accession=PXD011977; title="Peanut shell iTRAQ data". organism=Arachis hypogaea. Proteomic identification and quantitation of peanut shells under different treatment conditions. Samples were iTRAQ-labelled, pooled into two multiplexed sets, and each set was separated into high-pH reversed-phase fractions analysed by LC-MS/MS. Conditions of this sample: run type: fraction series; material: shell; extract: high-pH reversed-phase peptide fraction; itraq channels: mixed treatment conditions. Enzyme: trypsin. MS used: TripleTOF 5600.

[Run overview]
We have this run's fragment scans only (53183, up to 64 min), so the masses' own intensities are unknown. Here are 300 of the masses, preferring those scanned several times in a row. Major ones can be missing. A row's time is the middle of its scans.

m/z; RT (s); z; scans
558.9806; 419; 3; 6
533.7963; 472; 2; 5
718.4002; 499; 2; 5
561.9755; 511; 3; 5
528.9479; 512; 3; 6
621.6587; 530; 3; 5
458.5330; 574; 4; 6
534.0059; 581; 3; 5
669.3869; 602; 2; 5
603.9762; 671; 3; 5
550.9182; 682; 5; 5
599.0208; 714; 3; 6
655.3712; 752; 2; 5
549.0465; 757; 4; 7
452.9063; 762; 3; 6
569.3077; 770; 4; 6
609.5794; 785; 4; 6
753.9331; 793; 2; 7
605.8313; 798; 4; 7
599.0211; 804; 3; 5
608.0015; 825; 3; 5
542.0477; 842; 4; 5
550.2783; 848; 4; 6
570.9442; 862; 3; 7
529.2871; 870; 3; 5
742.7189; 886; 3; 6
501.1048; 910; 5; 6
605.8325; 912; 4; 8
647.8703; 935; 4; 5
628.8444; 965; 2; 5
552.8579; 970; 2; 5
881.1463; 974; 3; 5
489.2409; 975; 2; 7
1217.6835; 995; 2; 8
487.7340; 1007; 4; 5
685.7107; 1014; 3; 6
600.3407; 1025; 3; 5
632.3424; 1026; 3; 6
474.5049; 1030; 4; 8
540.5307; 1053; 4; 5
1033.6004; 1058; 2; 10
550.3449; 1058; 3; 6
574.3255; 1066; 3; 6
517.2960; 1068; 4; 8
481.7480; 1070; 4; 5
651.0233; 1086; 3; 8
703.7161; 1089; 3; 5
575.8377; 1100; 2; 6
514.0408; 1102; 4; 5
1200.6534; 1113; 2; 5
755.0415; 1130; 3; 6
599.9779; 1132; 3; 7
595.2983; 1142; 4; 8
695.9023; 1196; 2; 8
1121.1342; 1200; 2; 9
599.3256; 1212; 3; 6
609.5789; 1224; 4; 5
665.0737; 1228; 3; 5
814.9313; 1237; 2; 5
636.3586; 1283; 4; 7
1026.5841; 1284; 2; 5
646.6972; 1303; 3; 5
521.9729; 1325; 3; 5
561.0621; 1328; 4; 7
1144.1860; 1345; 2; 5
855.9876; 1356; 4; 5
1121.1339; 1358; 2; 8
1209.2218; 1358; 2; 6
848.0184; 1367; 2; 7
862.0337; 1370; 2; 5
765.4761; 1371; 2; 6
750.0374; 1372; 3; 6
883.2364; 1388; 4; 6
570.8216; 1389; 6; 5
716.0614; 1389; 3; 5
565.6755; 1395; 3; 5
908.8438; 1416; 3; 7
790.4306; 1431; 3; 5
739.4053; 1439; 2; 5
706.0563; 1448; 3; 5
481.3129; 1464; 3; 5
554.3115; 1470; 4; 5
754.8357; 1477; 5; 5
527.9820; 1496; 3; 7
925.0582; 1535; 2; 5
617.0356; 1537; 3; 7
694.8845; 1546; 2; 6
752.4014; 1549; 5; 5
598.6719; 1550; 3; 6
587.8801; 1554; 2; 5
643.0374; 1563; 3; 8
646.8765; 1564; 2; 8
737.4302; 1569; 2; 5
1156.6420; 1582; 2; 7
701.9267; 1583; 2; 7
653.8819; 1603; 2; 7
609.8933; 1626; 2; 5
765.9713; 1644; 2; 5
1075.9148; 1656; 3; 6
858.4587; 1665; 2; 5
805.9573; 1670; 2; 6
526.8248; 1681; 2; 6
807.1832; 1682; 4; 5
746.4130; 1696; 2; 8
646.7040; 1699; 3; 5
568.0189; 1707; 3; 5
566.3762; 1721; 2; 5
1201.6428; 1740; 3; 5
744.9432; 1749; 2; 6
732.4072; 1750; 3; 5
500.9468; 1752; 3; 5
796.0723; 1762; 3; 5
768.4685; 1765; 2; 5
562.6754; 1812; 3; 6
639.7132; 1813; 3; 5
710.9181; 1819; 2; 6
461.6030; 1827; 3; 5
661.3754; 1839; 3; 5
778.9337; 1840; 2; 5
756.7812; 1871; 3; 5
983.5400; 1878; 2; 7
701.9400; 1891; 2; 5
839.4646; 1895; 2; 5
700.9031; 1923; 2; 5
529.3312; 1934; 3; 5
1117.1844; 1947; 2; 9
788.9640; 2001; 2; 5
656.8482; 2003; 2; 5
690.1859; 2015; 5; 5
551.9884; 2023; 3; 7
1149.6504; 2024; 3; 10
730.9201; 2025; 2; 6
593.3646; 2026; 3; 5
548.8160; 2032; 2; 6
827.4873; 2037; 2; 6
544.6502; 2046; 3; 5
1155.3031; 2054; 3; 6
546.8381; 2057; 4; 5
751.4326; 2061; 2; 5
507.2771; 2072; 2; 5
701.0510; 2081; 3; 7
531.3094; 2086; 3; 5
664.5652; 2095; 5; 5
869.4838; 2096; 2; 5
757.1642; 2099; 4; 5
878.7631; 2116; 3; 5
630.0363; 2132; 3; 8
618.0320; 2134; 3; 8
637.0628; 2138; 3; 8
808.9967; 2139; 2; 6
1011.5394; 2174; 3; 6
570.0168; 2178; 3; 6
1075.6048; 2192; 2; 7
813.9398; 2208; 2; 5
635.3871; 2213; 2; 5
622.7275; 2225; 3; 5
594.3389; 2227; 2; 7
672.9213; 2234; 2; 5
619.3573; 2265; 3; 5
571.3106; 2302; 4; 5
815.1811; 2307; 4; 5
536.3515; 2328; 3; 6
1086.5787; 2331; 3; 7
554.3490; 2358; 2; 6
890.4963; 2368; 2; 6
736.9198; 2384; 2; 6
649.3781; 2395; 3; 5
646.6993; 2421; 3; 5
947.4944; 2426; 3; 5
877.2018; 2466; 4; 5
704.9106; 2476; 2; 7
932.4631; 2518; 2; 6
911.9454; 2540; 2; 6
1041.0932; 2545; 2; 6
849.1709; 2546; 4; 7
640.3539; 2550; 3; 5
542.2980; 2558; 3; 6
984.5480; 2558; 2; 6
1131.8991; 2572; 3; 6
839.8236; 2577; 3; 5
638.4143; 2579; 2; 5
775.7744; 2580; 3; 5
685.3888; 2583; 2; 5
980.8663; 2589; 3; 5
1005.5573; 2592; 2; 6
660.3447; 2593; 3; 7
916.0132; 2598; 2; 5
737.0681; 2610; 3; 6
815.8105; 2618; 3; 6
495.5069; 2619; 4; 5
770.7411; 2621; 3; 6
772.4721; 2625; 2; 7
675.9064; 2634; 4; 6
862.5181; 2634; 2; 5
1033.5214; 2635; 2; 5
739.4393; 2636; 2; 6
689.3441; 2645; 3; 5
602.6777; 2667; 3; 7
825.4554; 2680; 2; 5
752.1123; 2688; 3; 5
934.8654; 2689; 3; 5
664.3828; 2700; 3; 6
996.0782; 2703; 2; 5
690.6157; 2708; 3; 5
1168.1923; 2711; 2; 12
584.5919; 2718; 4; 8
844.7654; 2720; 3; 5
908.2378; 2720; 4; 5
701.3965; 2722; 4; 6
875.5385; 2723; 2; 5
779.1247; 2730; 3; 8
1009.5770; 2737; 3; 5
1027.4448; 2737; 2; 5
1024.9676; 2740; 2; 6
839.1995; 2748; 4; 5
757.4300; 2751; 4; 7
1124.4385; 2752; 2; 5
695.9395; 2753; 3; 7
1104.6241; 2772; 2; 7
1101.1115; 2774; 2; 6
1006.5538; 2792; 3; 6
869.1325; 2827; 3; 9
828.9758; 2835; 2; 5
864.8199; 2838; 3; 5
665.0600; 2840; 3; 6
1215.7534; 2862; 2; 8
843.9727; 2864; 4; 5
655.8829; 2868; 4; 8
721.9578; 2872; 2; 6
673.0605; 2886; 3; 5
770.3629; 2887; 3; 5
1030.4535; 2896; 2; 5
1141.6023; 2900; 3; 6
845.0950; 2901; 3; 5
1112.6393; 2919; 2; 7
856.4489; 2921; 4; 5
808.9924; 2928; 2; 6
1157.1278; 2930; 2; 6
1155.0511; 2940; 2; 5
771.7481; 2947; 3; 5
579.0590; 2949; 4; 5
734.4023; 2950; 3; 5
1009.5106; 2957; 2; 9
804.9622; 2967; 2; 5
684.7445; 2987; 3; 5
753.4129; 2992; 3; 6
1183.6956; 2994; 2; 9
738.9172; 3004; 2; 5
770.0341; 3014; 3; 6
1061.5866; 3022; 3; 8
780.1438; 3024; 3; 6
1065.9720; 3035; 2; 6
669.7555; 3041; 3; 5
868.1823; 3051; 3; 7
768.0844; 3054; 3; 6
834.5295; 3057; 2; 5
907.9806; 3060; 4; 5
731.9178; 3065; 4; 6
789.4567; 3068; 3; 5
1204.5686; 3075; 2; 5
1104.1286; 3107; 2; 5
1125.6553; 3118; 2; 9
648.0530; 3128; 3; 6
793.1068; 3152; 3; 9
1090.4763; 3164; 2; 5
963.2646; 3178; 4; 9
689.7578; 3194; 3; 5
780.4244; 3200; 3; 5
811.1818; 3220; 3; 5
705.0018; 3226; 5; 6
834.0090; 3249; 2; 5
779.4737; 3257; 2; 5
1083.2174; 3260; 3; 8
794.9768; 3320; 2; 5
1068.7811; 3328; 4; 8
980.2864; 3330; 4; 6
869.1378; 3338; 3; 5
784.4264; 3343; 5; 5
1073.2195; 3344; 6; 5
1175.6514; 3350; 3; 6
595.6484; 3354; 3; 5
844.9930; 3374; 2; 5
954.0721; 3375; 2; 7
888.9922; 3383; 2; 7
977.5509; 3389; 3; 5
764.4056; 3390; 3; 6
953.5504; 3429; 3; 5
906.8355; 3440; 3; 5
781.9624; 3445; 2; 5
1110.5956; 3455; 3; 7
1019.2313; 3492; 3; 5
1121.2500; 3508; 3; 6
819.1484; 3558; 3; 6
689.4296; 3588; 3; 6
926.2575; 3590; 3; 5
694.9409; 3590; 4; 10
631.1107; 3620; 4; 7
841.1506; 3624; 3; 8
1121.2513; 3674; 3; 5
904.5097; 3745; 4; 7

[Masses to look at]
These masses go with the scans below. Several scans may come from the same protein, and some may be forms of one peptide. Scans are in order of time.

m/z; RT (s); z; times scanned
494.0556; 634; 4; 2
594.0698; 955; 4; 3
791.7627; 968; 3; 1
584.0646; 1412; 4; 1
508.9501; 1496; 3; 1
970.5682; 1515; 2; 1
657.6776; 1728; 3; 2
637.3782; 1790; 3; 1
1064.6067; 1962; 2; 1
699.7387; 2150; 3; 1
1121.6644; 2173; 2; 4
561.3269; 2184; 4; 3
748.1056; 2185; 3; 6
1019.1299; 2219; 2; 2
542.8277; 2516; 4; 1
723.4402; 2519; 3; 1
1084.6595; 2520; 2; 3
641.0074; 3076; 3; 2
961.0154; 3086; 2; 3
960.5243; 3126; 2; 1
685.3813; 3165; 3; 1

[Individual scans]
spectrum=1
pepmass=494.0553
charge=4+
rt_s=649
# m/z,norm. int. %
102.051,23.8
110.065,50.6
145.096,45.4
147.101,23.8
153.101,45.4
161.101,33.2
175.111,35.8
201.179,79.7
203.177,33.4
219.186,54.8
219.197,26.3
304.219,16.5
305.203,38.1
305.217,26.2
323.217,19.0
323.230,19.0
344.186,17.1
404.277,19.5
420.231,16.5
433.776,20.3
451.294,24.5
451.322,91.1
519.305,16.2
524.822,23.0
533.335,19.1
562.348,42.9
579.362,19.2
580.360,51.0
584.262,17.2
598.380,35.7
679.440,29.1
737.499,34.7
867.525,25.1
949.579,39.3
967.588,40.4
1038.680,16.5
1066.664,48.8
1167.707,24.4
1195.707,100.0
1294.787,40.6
Suggested sequence: (itraq8)-K(itraq8)ETVEVVEK(itraq8)
P(correct): 99%
From: Patellin-3 (Ahy_B03g067309, A0A445A6E4)
Annotation: 451.322 y1; 580.360 y2; 679.440 y3; 737.499 b1; 433.776 b2 2+; 967.588 b3; 1066.664 b4; 1195.707 b5; 1294.787 b6; 562.348 y2-H2O; 949.579 b3-H2O; 524.822 b4-H2O 2+; 1167.707 a5

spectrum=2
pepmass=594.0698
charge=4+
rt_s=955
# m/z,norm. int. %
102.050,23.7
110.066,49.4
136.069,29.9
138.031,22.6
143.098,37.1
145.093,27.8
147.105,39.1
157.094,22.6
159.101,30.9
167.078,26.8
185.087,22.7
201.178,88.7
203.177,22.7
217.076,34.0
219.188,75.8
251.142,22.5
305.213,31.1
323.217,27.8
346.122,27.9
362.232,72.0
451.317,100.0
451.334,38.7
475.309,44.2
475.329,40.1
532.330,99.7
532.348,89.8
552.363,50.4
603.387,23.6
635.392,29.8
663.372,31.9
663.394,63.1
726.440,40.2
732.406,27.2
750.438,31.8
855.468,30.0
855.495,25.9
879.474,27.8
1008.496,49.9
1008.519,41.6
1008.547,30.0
Suggested sequence: (itraq8)-GLGMSEEVQPSVESSTK(itraq8)
P(correct): 99%
From: AAA+ ATPase domain-containing protein (Ahy_A08g038749, A0A445BUG3)
Annotation: 451.317 y1; 552.363 y2; 726.440 y4; 855.468 y5; 362.232 b1; 475.309 b2; 532.348 b3; 663.372 b4; 1008.496 b7; 732.406 b5-H2O; 346.122 internal SEE; 305.213 tag ion

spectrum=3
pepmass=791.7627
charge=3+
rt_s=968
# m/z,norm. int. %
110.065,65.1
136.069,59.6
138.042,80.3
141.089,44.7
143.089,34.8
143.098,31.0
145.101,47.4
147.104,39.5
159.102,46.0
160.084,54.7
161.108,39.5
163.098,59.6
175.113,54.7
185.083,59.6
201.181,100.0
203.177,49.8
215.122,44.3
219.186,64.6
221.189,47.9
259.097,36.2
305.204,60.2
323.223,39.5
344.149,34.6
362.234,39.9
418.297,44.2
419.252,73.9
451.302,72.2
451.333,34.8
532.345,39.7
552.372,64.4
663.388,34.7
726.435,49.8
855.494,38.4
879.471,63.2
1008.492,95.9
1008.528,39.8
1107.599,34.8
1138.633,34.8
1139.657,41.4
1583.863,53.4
The same neutral mass as scan 2, in a different charge state and at about the same time. The peaks in common include that scan's b1, b3, b7, y2 and y4.
Suggested sequence: (itraq8)-GLGMSEEVQPSVESSTK(itraq8)
P(correct): 99%
From: AAA+ ATPase domain-containing protein (Ahy_A08g038749, A0A445BUG3)
Annotation: 552.372 y2; 726.435 y4; 855.494 y5; 1138.633 y8; 362.234 b1; 532.345 b3; 663.388 b4; 879.471 b6; 1008.492 b7

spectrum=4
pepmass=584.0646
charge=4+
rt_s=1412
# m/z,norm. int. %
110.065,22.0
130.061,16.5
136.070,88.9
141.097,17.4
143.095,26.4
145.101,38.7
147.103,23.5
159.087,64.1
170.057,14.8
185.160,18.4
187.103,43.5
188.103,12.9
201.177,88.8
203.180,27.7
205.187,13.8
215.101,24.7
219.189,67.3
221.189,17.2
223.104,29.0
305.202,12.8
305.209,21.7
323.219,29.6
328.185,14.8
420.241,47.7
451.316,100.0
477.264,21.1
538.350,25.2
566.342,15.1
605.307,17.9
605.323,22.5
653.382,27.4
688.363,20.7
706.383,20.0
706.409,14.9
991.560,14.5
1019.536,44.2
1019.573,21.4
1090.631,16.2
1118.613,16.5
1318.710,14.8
Suggested sequence: (itraq8)-RVESEGGVAEFWDDK(itraq8) as its M+1 isotope
P(correct): 80%
From: Cupin type-1 domain-containing protein (Ahy_B02g060147, A0A445AI08), if the peptide is right
Annotation: 451.316 y1; 566.342 y2; 1019.536 b7; 1118.613 b8; 305.209 tag ion

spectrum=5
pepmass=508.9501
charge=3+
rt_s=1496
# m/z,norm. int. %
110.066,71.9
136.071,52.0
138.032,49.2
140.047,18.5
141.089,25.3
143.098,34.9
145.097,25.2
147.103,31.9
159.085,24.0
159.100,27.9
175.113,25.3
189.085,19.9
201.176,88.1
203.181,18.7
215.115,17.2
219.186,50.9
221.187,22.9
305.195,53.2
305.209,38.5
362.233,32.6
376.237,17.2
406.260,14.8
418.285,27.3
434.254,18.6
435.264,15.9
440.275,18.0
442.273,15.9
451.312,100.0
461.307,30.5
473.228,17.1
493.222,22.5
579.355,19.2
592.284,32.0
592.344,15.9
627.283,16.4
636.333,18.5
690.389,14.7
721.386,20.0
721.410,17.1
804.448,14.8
Suggested sequence: (itraq8)-GVMEIVVTGC(cam)R
P(correct): 90%
From: Cupin type-1 domain-containing protein (Ahy_B02g060147, A0A445AI08)
Annotation: 493.222 y4; 592.284 y5; 804.448 y7; 362.233 b1; 461.307 b2; 592.344 b3; 721.386 b4

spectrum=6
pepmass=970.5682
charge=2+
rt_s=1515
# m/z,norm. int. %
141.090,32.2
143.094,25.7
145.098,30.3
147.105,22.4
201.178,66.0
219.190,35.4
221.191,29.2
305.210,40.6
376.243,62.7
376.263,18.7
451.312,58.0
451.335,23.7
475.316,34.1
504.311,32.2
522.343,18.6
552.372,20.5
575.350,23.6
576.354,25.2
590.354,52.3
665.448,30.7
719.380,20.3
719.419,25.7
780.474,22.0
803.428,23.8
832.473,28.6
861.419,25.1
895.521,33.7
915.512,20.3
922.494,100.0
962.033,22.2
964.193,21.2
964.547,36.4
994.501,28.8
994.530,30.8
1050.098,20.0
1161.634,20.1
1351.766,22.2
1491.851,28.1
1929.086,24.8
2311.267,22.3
Suggested sequence: (itraq8)-AVDEITLNDITK(itraq8)
P(correct): 99%
From: Complex III subunit II (Ahy_B09g095018, A0A444XCR7)
Annotation: 451.312 y1; 552.372 y2; 665.448 y3; 780.474 y4; 504.311 y6 2+; 376.243 b1; 475.316 b2; 590.354 b3; 719.380 b4; 832.473 b5; 915.512 b6-H2O; 962.033 prec-NH3 2+; 305.210 tag ion

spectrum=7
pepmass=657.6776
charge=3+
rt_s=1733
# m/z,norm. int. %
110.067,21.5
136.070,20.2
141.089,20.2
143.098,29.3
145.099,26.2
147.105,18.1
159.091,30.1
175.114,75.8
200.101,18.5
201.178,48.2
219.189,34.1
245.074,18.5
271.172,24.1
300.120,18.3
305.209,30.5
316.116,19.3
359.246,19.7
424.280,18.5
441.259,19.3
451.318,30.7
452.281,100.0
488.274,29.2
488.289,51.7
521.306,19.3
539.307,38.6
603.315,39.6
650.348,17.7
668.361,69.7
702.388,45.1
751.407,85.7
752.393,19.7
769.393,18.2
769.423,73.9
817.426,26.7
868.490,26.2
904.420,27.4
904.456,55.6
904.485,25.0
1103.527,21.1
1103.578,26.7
Suggested sequence: (itraq8)-FSETVAQSDVDEALR
P(correct): 99%
From: DNA replication licensing factor MCM7 (Ahy_A06g027112, A0A445CMT0)
Annotation: 359.246 y3; 488.289 y4; 603.315 y5; 702.388 y6; 904.420 y8; 1103.527 y10; 452.281 b1; 539.307 b2; 668.361 b3; 769.393 b4; 271.172 y2-NH3; 521.306 b2-H2O; 650.348 b3-H2O; 751.407 b4-H2O; 424.280 a1; 316.116 internal DEA

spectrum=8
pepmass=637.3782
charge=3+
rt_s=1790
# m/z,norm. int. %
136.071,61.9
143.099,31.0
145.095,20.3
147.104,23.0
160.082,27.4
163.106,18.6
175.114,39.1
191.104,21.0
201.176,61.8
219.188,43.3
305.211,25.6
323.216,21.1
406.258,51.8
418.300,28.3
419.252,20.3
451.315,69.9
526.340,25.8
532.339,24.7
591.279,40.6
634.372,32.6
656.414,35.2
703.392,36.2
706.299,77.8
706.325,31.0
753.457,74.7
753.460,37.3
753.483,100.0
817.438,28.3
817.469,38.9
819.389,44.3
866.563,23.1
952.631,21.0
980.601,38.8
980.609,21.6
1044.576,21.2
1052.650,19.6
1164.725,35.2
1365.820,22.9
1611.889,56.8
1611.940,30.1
Suggested sequence: (itraq8)-TPAENINLPPALLSR
P(correct): 95%
From: DNA replication licensing factor MCM7 (Ahy_A06g027112, A0A445CMT0)
Annotation: 656.414 y6; 753.460 y7; 866.563 y8; 980.601 y9; 406.258 b1; 703.392 b4; 817.438 b5; 1044.576 b7

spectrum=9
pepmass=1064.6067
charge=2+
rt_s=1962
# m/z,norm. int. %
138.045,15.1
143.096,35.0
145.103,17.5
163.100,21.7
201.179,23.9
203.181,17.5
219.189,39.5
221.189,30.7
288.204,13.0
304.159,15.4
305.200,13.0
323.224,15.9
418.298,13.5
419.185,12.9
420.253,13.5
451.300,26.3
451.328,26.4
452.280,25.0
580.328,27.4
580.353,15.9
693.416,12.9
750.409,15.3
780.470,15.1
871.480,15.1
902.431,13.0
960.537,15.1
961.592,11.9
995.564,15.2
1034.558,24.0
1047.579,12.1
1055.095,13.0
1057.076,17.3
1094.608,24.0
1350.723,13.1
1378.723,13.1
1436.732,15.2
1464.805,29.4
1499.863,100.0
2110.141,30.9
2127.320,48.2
Suggested sequence: (itraq8)-FQISTNVYAFSDK(itraq8)
P(correct): 99%
From: Protein transport protein Sec24-like (Ahy_B06g080897, A0A444YJC7)
Annotation: 871.480 y5; 1034.558 y6; 452.280 b1; 580.328 b2; 693.416 b3; 780.470 b4; 995.564 b6; 1094.608 b7

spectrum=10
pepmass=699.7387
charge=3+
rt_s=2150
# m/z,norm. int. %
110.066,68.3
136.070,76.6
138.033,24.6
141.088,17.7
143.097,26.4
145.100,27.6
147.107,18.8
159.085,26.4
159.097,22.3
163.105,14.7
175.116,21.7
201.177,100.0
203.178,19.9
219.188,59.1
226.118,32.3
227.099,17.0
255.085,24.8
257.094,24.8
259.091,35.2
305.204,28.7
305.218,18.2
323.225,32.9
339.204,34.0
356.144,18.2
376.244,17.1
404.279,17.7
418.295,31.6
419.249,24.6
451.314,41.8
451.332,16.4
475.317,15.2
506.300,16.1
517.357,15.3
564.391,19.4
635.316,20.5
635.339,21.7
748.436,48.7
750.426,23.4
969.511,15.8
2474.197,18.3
Suggested sequence: (itraq8)-GILC(cam)RRSLSVLSFER
P(correct): 75%
From: Uncharacterized protein (Ahy_A06g025956, A0A445CJ15), if the peptide is right
Annotation: 175.116 y1; 226.118 y3 2+; 750.426 y6; 475.317 b2; 748.436 b4

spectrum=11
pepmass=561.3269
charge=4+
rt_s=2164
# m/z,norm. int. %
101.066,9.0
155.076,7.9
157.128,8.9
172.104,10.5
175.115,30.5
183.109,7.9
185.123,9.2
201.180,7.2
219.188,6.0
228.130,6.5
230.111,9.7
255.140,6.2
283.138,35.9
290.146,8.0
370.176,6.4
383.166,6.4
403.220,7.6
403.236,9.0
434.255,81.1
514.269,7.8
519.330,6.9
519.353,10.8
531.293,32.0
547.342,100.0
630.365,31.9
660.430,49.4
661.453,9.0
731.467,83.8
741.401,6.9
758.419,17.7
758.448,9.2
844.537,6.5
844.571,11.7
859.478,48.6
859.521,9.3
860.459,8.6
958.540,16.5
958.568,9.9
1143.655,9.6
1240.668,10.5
Suggested sequence: (itraq8)-ELLAIASPGQVTQVQLDR
P(correct): 99%
From: Complex III subunit II (Ahy_B09g095018, A0A444XCR7)
Annotation: 290.146 y2; 403.236 y3; 531.293 y4; 630.365 y5; 758.419 y6; 859.478 y7; 958.540 y8; 1240.668 y11; 434.255 b1; 547.342 b2; 660.430 b3; 731.467 b4; 844.537 b5; 514.269 y4-NH3; 741.401 y6-NH3; 519.353 a2; 370.176 internal SPGQ

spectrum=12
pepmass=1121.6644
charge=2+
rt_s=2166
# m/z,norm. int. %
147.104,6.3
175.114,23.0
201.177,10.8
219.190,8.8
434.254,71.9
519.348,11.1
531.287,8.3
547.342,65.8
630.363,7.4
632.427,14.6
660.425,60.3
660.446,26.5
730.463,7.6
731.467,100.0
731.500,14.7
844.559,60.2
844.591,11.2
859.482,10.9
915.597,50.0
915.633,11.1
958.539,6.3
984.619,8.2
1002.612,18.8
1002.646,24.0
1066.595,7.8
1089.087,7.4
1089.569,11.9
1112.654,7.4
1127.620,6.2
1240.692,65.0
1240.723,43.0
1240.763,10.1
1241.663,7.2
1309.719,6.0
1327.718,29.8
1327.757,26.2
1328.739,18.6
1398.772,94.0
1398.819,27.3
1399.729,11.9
Same neutral mass as scan 11, at another charge and at about the same time. Shared peaks include scan 11's b2, b3, b4, y4, y5, y7, y8 and y11.
Suggested sequence: (itraq8)-ELLAIASPGQVTQVQLDR
P(correct): 99%
From: Complex III subunit II (Ahy_B09g095018, A0A444XCR7)
Annotation: 531.287 y4; 630.363 y5; 859.482 y7; 958.539 y8; 1240.692 y11; 1327.718 y12; 1398.772 y13; 434.254 b1; 547.342 b2; 660.425 b3; 731.467 b4; 844.559 b5; 915.597 b6; 1002.612 b7; 1309.719 y12-H2O; 984.619 b7-H2O; 519.348 a2; 632.427 a3; 1112.654 prec-H2O 2+

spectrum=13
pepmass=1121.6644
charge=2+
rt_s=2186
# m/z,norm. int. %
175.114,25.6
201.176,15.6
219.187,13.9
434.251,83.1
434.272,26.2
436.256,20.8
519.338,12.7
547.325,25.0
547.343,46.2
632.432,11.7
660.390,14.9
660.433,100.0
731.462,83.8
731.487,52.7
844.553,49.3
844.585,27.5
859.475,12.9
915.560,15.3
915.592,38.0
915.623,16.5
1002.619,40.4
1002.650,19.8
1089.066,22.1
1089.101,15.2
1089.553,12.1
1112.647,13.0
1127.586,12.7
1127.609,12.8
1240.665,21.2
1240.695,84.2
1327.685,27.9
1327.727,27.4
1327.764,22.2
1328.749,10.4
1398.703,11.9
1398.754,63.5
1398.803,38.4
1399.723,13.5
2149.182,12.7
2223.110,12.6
Same precursor as scan 12 and at about the same time. The peaks in common include that scan's b3, b4, b5, b6, b7, y7, y11 and y13.
Suggested sequence: (itraq8)-ELLAIASPGQVTQVQLDR
P(correct): 90%
From: Complex III subunit II (Ahy_B09g095018, A0A444XCR7)
Annotation: 859.475 y7; 1240.665 y11; 1327.685 y12; 1398.754 y13; 434.251 b1; 547.343 b2; 660.433 b3; 731.462 b4; 844.553 b5; 915.592 b6; 1002.619 b7; 519.338 a2; 632.432 a3; 1112.647 prec-H2O 2+

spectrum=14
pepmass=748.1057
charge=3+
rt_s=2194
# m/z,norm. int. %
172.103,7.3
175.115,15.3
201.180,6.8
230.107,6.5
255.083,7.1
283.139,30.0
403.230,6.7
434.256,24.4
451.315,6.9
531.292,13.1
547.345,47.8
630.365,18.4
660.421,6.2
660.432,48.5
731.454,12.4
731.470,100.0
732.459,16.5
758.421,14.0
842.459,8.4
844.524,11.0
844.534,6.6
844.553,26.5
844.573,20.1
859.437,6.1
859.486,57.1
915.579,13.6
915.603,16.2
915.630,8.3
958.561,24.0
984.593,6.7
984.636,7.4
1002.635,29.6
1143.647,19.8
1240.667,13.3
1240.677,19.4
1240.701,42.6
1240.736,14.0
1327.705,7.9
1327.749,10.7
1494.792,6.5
The same neutral mass as scan 11, at another charge. Recurring here: scan 11's b3, b4, b5, y3, y4, y5, y6 and y11.
Suggested sequence: (itraq8)-ELLAIASPGQVTQVQLDR
P(correct): 99%
From: Complex III subunit II (Ahy_B09g095018, A0A444XCR7)
Annotation: 403.230 y3; 531.292 y4; 630.365 y5; 758.421 y6; 1240.667 y11; 1327.705 y12; 434.256 b1; 547.345 b2; 660.421 b3; 731.454 b4; 844.553 b5; 915.579 b6; 1494.792 y14-NH3; 984.593 b7-H2O

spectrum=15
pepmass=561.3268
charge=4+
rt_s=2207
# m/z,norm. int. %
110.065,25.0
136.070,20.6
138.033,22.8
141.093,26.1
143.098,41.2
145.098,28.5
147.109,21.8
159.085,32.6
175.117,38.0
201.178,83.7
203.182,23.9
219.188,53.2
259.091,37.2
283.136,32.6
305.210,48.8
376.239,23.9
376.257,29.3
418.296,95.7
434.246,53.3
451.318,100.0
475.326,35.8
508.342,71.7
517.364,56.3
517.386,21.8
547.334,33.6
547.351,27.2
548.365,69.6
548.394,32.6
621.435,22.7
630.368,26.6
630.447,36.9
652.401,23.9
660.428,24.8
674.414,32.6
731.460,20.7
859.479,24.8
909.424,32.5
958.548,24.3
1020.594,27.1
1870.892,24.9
The same precursor as scan 11. The peaks in common include that scan's b2, b3, b4, y5, y7 and y8.
Suggested sequence: (itraq8)-ELLAIASPGQVTQVQLDR
P(correct): 90%
From: Complex III subunit II (Ahy_B09g095018, A0A444XCR7)
Annotation: 175.117 y1; 630.368 y5; 859.479 y7; 958.548 y8; 547.334 b2; 660.428 b3; 731.460 b4

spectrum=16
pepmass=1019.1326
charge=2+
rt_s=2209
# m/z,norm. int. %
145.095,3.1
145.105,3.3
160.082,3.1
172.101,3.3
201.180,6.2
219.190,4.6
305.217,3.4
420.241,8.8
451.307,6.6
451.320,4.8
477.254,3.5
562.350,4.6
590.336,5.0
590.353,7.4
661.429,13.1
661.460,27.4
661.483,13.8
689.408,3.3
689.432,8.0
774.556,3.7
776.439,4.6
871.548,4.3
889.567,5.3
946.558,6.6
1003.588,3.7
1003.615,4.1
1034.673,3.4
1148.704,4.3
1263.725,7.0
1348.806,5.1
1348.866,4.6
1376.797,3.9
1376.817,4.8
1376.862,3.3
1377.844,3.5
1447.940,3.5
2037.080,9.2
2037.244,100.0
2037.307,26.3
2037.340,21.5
Suggested sequence: (itraq8)-DGIVSLGGPYIPLK(itraq8)
P(correct): 99%
From: Peroxidase (Ahy_A01g000803, A0A445AXI7)
Annotation: 451.320 y1; 661.460 y3; 1034.673 y6; 1148.704 y8; 1348.806 y10; 420.241 b1; 477.254 b2; 590.353 b3; 689.408 b4; 776.439 b5; 946.558 b7; 1003.588 b8; 1376.797 b11; 562.350 a3

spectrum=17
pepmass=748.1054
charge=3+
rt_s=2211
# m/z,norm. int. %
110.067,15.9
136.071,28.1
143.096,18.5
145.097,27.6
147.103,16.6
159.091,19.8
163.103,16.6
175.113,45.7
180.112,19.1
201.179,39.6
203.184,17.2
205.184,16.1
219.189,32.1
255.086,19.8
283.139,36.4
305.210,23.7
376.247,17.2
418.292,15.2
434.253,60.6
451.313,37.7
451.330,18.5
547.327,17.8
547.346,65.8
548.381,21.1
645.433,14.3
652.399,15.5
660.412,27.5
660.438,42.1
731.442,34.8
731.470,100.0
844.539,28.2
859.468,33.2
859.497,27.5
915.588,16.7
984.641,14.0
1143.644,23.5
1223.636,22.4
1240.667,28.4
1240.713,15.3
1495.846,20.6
The same precursor as scan 14 and at about the same time. The peaks in common include that scan's b1, b2, b3, b4, b5, b6 and y11.
Suggested sequence: (itraq8)-ELLAIASPGQVTQVQLDR
P(correct): 90%
From: Complex III subunit II (Ahy_B09g095018, A0A444XCR7)
Annotation: 859.468 y7; 1240.667 y11; 434.253 b1; 547.346 b2; 660.412 b3; 731.470 b4; 844.539 b5; 915.588 b6; 1223.636 y11-NH3; 283.139 internal PGQ

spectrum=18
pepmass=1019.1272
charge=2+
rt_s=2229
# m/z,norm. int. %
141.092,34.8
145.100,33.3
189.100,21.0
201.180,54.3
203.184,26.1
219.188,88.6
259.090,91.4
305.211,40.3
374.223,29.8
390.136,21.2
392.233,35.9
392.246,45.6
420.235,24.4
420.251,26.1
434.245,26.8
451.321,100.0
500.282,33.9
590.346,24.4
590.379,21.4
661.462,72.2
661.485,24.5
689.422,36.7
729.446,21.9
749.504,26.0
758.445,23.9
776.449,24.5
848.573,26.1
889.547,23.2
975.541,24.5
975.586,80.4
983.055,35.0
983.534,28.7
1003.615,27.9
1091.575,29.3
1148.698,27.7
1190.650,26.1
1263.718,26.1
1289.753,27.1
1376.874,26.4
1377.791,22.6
The same precursor as scan 16 and at about the same time. Shared peaks include scan 16's b1, b3, b4, b5, y1, y3 and y8.
Suggested sequence: (itraq8)-DGIVSLGGPYIPLK(itraq8)
P(correct): 99%
From: Peroxidase (Ahy_A01g000803, A0A445AXI7)
Annotation: 451.321 y1; 661.462 y3; 1148.698 y8; 420.235 b1; 590.346 b3; 689.422 b4; 776.449 b5; 889.547 b6; 1263.718 b10; 758.445 b5-H2O; 392.246 a1

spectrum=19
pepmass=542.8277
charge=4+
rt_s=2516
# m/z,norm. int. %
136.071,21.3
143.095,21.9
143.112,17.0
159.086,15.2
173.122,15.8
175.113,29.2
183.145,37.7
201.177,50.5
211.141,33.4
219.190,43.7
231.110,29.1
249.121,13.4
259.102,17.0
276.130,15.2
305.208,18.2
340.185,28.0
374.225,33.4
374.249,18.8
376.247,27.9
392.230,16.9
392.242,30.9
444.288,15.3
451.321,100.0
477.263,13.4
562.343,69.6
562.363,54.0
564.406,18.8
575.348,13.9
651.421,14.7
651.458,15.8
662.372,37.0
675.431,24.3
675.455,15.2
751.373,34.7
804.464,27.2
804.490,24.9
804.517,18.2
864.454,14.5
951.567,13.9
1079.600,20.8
Suggested sequence: (itraq8)-SLGIEFQPLEVSLK(itraq8)
P(correct): 99%
From: NAD-dependent epimerase/dehydratase domain-containing protein (Ahy_B03g067632, A0A445A7F0)
Annotation: 451.321 y1; 564.406 y2; 392.242 b1; 562.343 b3; 675.431 b4; 804.464 b5; 1079.600 b7; 340.185 internal PLE

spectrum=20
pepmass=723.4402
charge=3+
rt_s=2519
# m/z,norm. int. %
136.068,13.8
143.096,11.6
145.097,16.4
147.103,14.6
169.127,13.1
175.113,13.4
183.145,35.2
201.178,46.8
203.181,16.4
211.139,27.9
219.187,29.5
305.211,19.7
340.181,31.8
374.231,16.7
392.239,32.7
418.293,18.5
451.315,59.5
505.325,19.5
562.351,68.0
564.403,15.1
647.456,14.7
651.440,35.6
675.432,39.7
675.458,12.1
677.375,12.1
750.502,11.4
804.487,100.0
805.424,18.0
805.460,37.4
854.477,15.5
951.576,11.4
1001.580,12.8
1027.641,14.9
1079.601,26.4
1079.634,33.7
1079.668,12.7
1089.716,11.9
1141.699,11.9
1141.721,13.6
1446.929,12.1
The same neutral mass as scan 19, in a different charge state and at about the same time. Shared peaks include scan 19's b1, b3, b4, b7, y1 and y2.
Suggested sequence: (itraq8)-SLGIEFQPLEVSLK(itraq8)
P(correct): 99%
From: NAD-dependent epimerase/dehydratase domain-containing protein (Ahy_B03g067632, A0A445A7F0)
Annotation: 451.315 y1; 564.403 y2; 651.440 y3; 750.502 y4; 392.239 b1; 505.325 b2; 562.351 b3; 675.432 b4; 804.487 b5; 1079.601 b7; 305.211 tag ion

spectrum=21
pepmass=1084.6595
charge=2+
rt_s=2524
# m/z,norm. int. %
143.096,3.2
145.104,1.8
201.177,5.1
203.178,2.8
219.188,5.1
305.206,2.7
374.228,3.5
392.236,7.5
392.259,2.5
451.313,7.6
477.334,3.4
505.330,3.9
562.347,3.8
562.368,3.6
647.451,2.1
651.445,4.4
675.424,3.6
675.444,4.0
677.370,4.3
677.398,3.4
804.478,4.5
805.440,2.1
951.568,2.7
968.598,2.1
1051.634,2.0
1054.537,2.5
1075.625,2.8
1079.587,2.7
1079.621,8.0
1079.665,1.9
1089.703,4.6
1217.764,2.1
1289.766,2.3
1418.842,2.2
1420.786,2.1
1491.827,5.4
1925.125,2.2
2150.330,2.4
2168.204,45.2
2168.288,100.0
Same neutral mass as scan 20, at another charge and at about the same time. The peaks in common include that scan's b2, b3, b4, b5, b7, y1 and y3.
Suggested sequence: (itraq8)-SLGIEFQPLEVSLK(itraq8)
P(correct): 99%
From: NAD-dependent epimerase/dehydratase domain-containing protein (Ahy_B03g067632, A0A445A7F0)
Annotation: 451.313 y1; 651.445 y3; 1089.703 y7; 1217.764 y8; 505.330 b2; 562.347 b3; 675.444 b4; 804.478 b5; 951.568 b6; 1079.587 b7; 1289.766 b9; 477.334 a2; 1075.625 prec-H2O 2+; 2168.288 prec

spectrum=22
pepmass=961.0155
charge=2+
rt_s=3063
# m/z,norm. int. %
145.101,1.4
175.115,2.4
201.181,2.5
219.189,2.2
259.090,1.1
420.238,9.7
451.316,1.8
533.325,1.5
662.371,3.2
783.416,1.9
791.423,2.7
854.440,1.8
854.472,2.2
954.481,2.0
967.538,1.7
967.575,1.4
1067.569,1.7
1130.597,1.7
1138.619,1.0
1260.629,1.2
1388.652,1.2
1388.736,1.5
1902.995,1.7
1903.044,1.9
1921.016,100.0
Suggested sequence: (itraq8)-DLEEYIASAYSSIR
P(correct): 90%
From: DNA replication licensing factor MCM7 (Ahy_A06g027112, A0A445CMT0)
Annotation: 783.416 y7; 854.440 y8; 967.538 y9; 1130.597 y10; 1388.652 y12; 420.238 b1; 533.325 b2; 662.371 b3; 791.423 b4; 954.481 b5; 1067.569 b6; 1138.619 b7

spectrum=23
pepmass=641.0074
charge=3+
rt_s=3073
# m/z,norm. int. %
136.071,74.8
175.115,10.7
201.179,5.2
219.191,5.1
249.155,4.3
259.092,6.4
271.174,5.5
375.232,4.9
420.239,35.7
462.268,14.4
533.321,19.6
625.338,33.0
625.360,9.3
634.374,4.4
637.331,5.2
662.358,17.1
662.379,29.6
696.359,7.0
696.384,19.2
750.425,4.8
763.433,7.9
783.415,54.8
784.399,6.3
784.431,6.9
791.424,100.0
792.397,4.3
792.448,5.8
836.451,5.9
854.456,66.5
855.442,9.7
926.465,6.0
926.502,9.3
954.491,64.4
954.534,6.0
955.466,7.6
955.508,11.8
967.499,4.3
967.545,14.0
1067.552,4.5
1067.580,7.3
The same neutral mass as scan 22, in a different charge state and at about the same time. The peaks in common include that scan's b1, b2, b3, b4, b5, b6 and y7.
Suggested sequence: (itraq8)-DLEEYIASAYSSIR
P(correct): 99%
From: DNA replication licensing factor MCM7 (Ahy_A06g027112, A0A445CMT0)
Annotation: 375.232 y3; 462.268 y4; 625.338 y5; 696.359 y6; 783.415 y7; 420.239 b1; 533.321 b2; 662.358 b3; 791.424 b4; 954.491 b5; 1067.552 b6; 271.174 y2-NH3; 634.374 a3; 259.092 internal EE

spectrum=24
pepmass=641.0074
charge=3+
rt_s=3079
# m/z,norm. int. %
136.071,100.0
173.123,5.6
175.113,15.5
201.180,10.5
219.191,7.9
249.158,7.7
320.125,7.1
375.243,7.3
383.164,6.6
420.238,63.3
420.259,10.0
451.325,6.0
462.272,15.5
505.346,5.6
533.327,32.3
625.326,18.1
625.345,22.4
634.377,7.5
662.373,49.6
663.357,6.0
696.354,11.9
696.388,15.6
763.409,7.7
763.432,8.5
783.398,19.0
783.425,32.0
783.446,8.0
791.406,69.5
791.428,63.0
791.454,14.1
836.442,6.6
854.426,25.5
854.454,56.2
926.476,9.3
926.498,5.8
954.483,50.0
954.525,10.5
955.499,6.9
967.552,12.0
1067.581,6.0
The same precursor as scan 23 and at about the same time. Recurring here: that scan's b2, b3, b4, b5, y4, y5, y6 and y7.
Suggested sequence: (itraq8)-DLEEYIASAYSSIR
P(correct): 99%
From: DNA replication licensing factor MCM7 (Ahy_A06g027112, A0A445CMT0)
Annotation: 462.272 y4; 625.326 y5; 696.354 y6; 783.398 y7; 854.426 y8; 420.238 b1; 533.327 b2; 662.373 b3; 791.406 b4; 954.483 b5; 836.442 y8-H2O; 634.377 a3; 763.409 a4; 926.476 a5

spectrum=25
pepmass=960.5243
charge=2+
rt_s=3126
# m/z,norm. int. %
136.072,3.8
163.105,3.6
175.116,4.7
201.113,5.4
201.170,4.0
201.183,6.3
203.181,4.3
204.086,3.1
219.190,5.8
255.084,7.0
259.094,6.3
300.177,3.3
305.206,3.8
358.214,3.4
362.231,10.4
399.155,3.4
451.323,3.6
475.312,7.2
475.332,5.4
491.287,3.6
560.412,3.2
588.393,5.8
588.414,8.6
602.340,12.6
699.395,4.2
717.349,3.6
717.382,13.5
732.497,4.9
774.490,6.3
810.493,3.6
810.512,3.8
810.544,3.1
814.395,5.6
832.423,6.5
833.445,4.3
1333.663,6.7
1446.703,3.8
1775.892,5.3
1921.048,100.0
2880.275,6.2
Suggested sequence: (itraq8)-GLLWLSDNDQLWR
P(correct): 99%
From: Spermidine hydroxycinnamoyl transferase (Ahy_B05g074902, A0A444Z027)
Annotation: 175.116 y1; 602.340 y4; 717.349 y5; 362.231 b1; 475.312 b2; 588.393 b3; 774.490 b4; 814.395 y6-NH3; 560.412 a3

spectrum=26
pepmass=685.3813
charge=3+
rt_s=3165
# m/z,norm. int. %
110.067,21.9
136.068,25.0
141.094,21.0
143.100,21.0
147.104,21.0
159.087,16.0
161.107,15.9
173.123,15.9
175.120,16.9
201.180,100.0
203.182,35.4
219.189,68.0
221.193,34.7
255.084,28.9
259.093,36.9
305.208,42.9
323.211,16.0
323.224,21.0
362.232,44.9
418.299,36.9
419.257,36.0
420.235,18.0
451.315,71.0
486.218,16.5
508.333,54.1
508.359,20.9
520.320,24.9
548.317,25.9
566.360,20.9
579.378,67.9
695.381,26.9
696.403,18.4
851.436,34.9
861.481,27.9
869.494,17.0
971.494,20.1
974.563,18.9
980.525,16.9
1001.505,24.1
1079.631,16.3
Suggested sequence: (itraq8)-GWFSSMFQSIAGK(itraq8)
P(correct): 99%
From: SRP54-type proteins GTP-binding domain-containing protein (Ahy_A01g001377, A0A445EN23)
Annotation: 451.315 y1; 508.333 y2; 579.378 y3; 362.232 b1; 548.317 b2; 695.381 b3; 851.436 b5-H2O; 520.320 a2

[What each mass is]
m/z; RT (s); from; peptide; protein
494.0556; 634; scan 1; (itraq8)-K(itraq8)ETVEVVEK(itraq8); Patellin-3 (A0A445A6E4)
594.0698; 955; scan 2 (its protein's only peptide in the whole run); (itraq8)-GLGMSEEVQPSVESSTK(itraq8); AAA+ ATPase domain-containing protein (A0A445BUG3) (rests on one peptide)
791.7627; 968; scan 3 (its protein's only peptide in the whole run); (itraq8)-GLGMSEEVQPSVESSTK(itraq8); AAA+ ATPase domain-containing protein (A0A445BUG3) (rests on one peptide)
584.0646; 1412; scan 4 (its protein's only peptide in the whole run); (itraq8)-RVESEGGVAEFWDDK(itraq8) as its M+1 isotope (uncertain); Cupin type-1 domain-containing protein (A0A445AI08), if the peptide is right (rests on one peptide)
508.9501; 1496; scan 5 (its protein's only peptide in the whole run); (itraq8)-GVMEIVVTGC(cam)R; Cupin type-1 domain-containing protein (A0A445AI08) (rests on one peptide)
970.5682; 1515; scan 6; (itraq8)-AVDEITLNDITK(itraq8); Complex III subunit II (A0A444XCR7)
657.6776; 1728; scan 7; (itraq8)-FSETVAQSDVDEALR; DNA replication licensing factor MCM7 (A0A445CMT0)
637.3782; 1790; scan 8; (itraq8)-TPAENINLPPALLSR; DNA replication licensing factor MCM7 (A0A445CMT0)
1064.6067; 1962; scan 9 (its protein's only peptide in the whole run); (itraq8)-FQISTNVYAFSDK(itraq8); Protein transport protein Sec24-like (A0A444YJC7) (rests on one peptide)
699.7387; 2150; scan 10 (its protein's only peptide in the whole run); (itraq8)-GILC(cam)RRSLSVLSFER (uncertain); Uncharacterized protein (A0A445CJ15), if the peptide is right (rests on one peptide)
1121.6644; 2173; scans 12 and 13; (itraq8)-ELLAIASPGQVTQVQLDR; Complex III subunit II (A0A444XCR7)
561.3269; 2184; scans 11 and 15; (itraq8)-ELLAIASPGQVTQVQLDR; Complex III subunit II (A0A444XCR7)
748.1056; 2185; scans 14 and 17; (itraq8)-ELLAIASPGQVTQVQLDR; Complex III subunit II (A0A444XCR7)
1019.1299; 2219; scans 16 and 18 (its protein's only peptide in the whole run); (itraq8)-DGIVSLGGPYIPLK(itraq8); Peroxidase (A0A445AXI7) (rests on one peptide)
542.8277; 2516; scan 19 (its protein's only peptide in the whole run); (itraq8)-SLGIEFQPLEVSLK(itraq8); NAD-dependent epimerase/dehydratase domain-containing protein (A0A445A7F0) (rests on one peptide)
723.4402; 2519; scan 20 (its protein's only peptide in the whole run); (itraq8)-SLGIEFQPLEVSLK(itraq8); NAD-dependent epimerase/dehydratase domain-containing protein (A0A445A7F0) (rests on one peptide)
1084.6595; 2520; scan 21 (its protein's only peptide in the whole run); (itraq8)-SLGIEFQPLEVSLK(itraq8); NAD-dependent epimerase/dehydratase domain-containing protein (A0A445A7F0) (rests on one peptide)
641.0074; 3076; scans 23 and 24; (itraq8)-DLEEYIASAYSSIR; DNA replication licensing factor MCM7 (A0A445CMT0)
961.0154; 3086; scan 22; (itraq8)-DLEEYIASAYSSIR; DNA replication licensing factor MCM7 (A0A445CMT0)
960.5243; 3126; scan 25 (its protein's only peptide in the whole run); (itraq8)-GLLWLSDNDQLWR; Spermidine hydroxycinnamoyl transferase (A0A444Z027) (rests on one peptide)
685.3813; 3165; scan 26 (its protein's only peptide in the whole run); (itraq8)-GWFSSMFQSIAGK(itraq8); SRP54-type proteins GTP-binding domain-containing protein (A0A445EN23) (rests on one peptide)

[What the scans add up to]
- Scans 6, 11, 12, 13, 14, 15 and 17: 2 peptides of Complex III subunit II (Ahy_B09g095018, A0A444XCR7). These scans cover residues 402-419 and 461-472 of its 506 residues.
- Scans 7, 8, 22, 23 and 24: 3 peptides of DNA replication licensing factor MCM7 (Ahy_A06g027112, A0A445CMT0). These scans cover residues 1090-1104, 1166-1179 and 1212-1226 of its 1312 residues.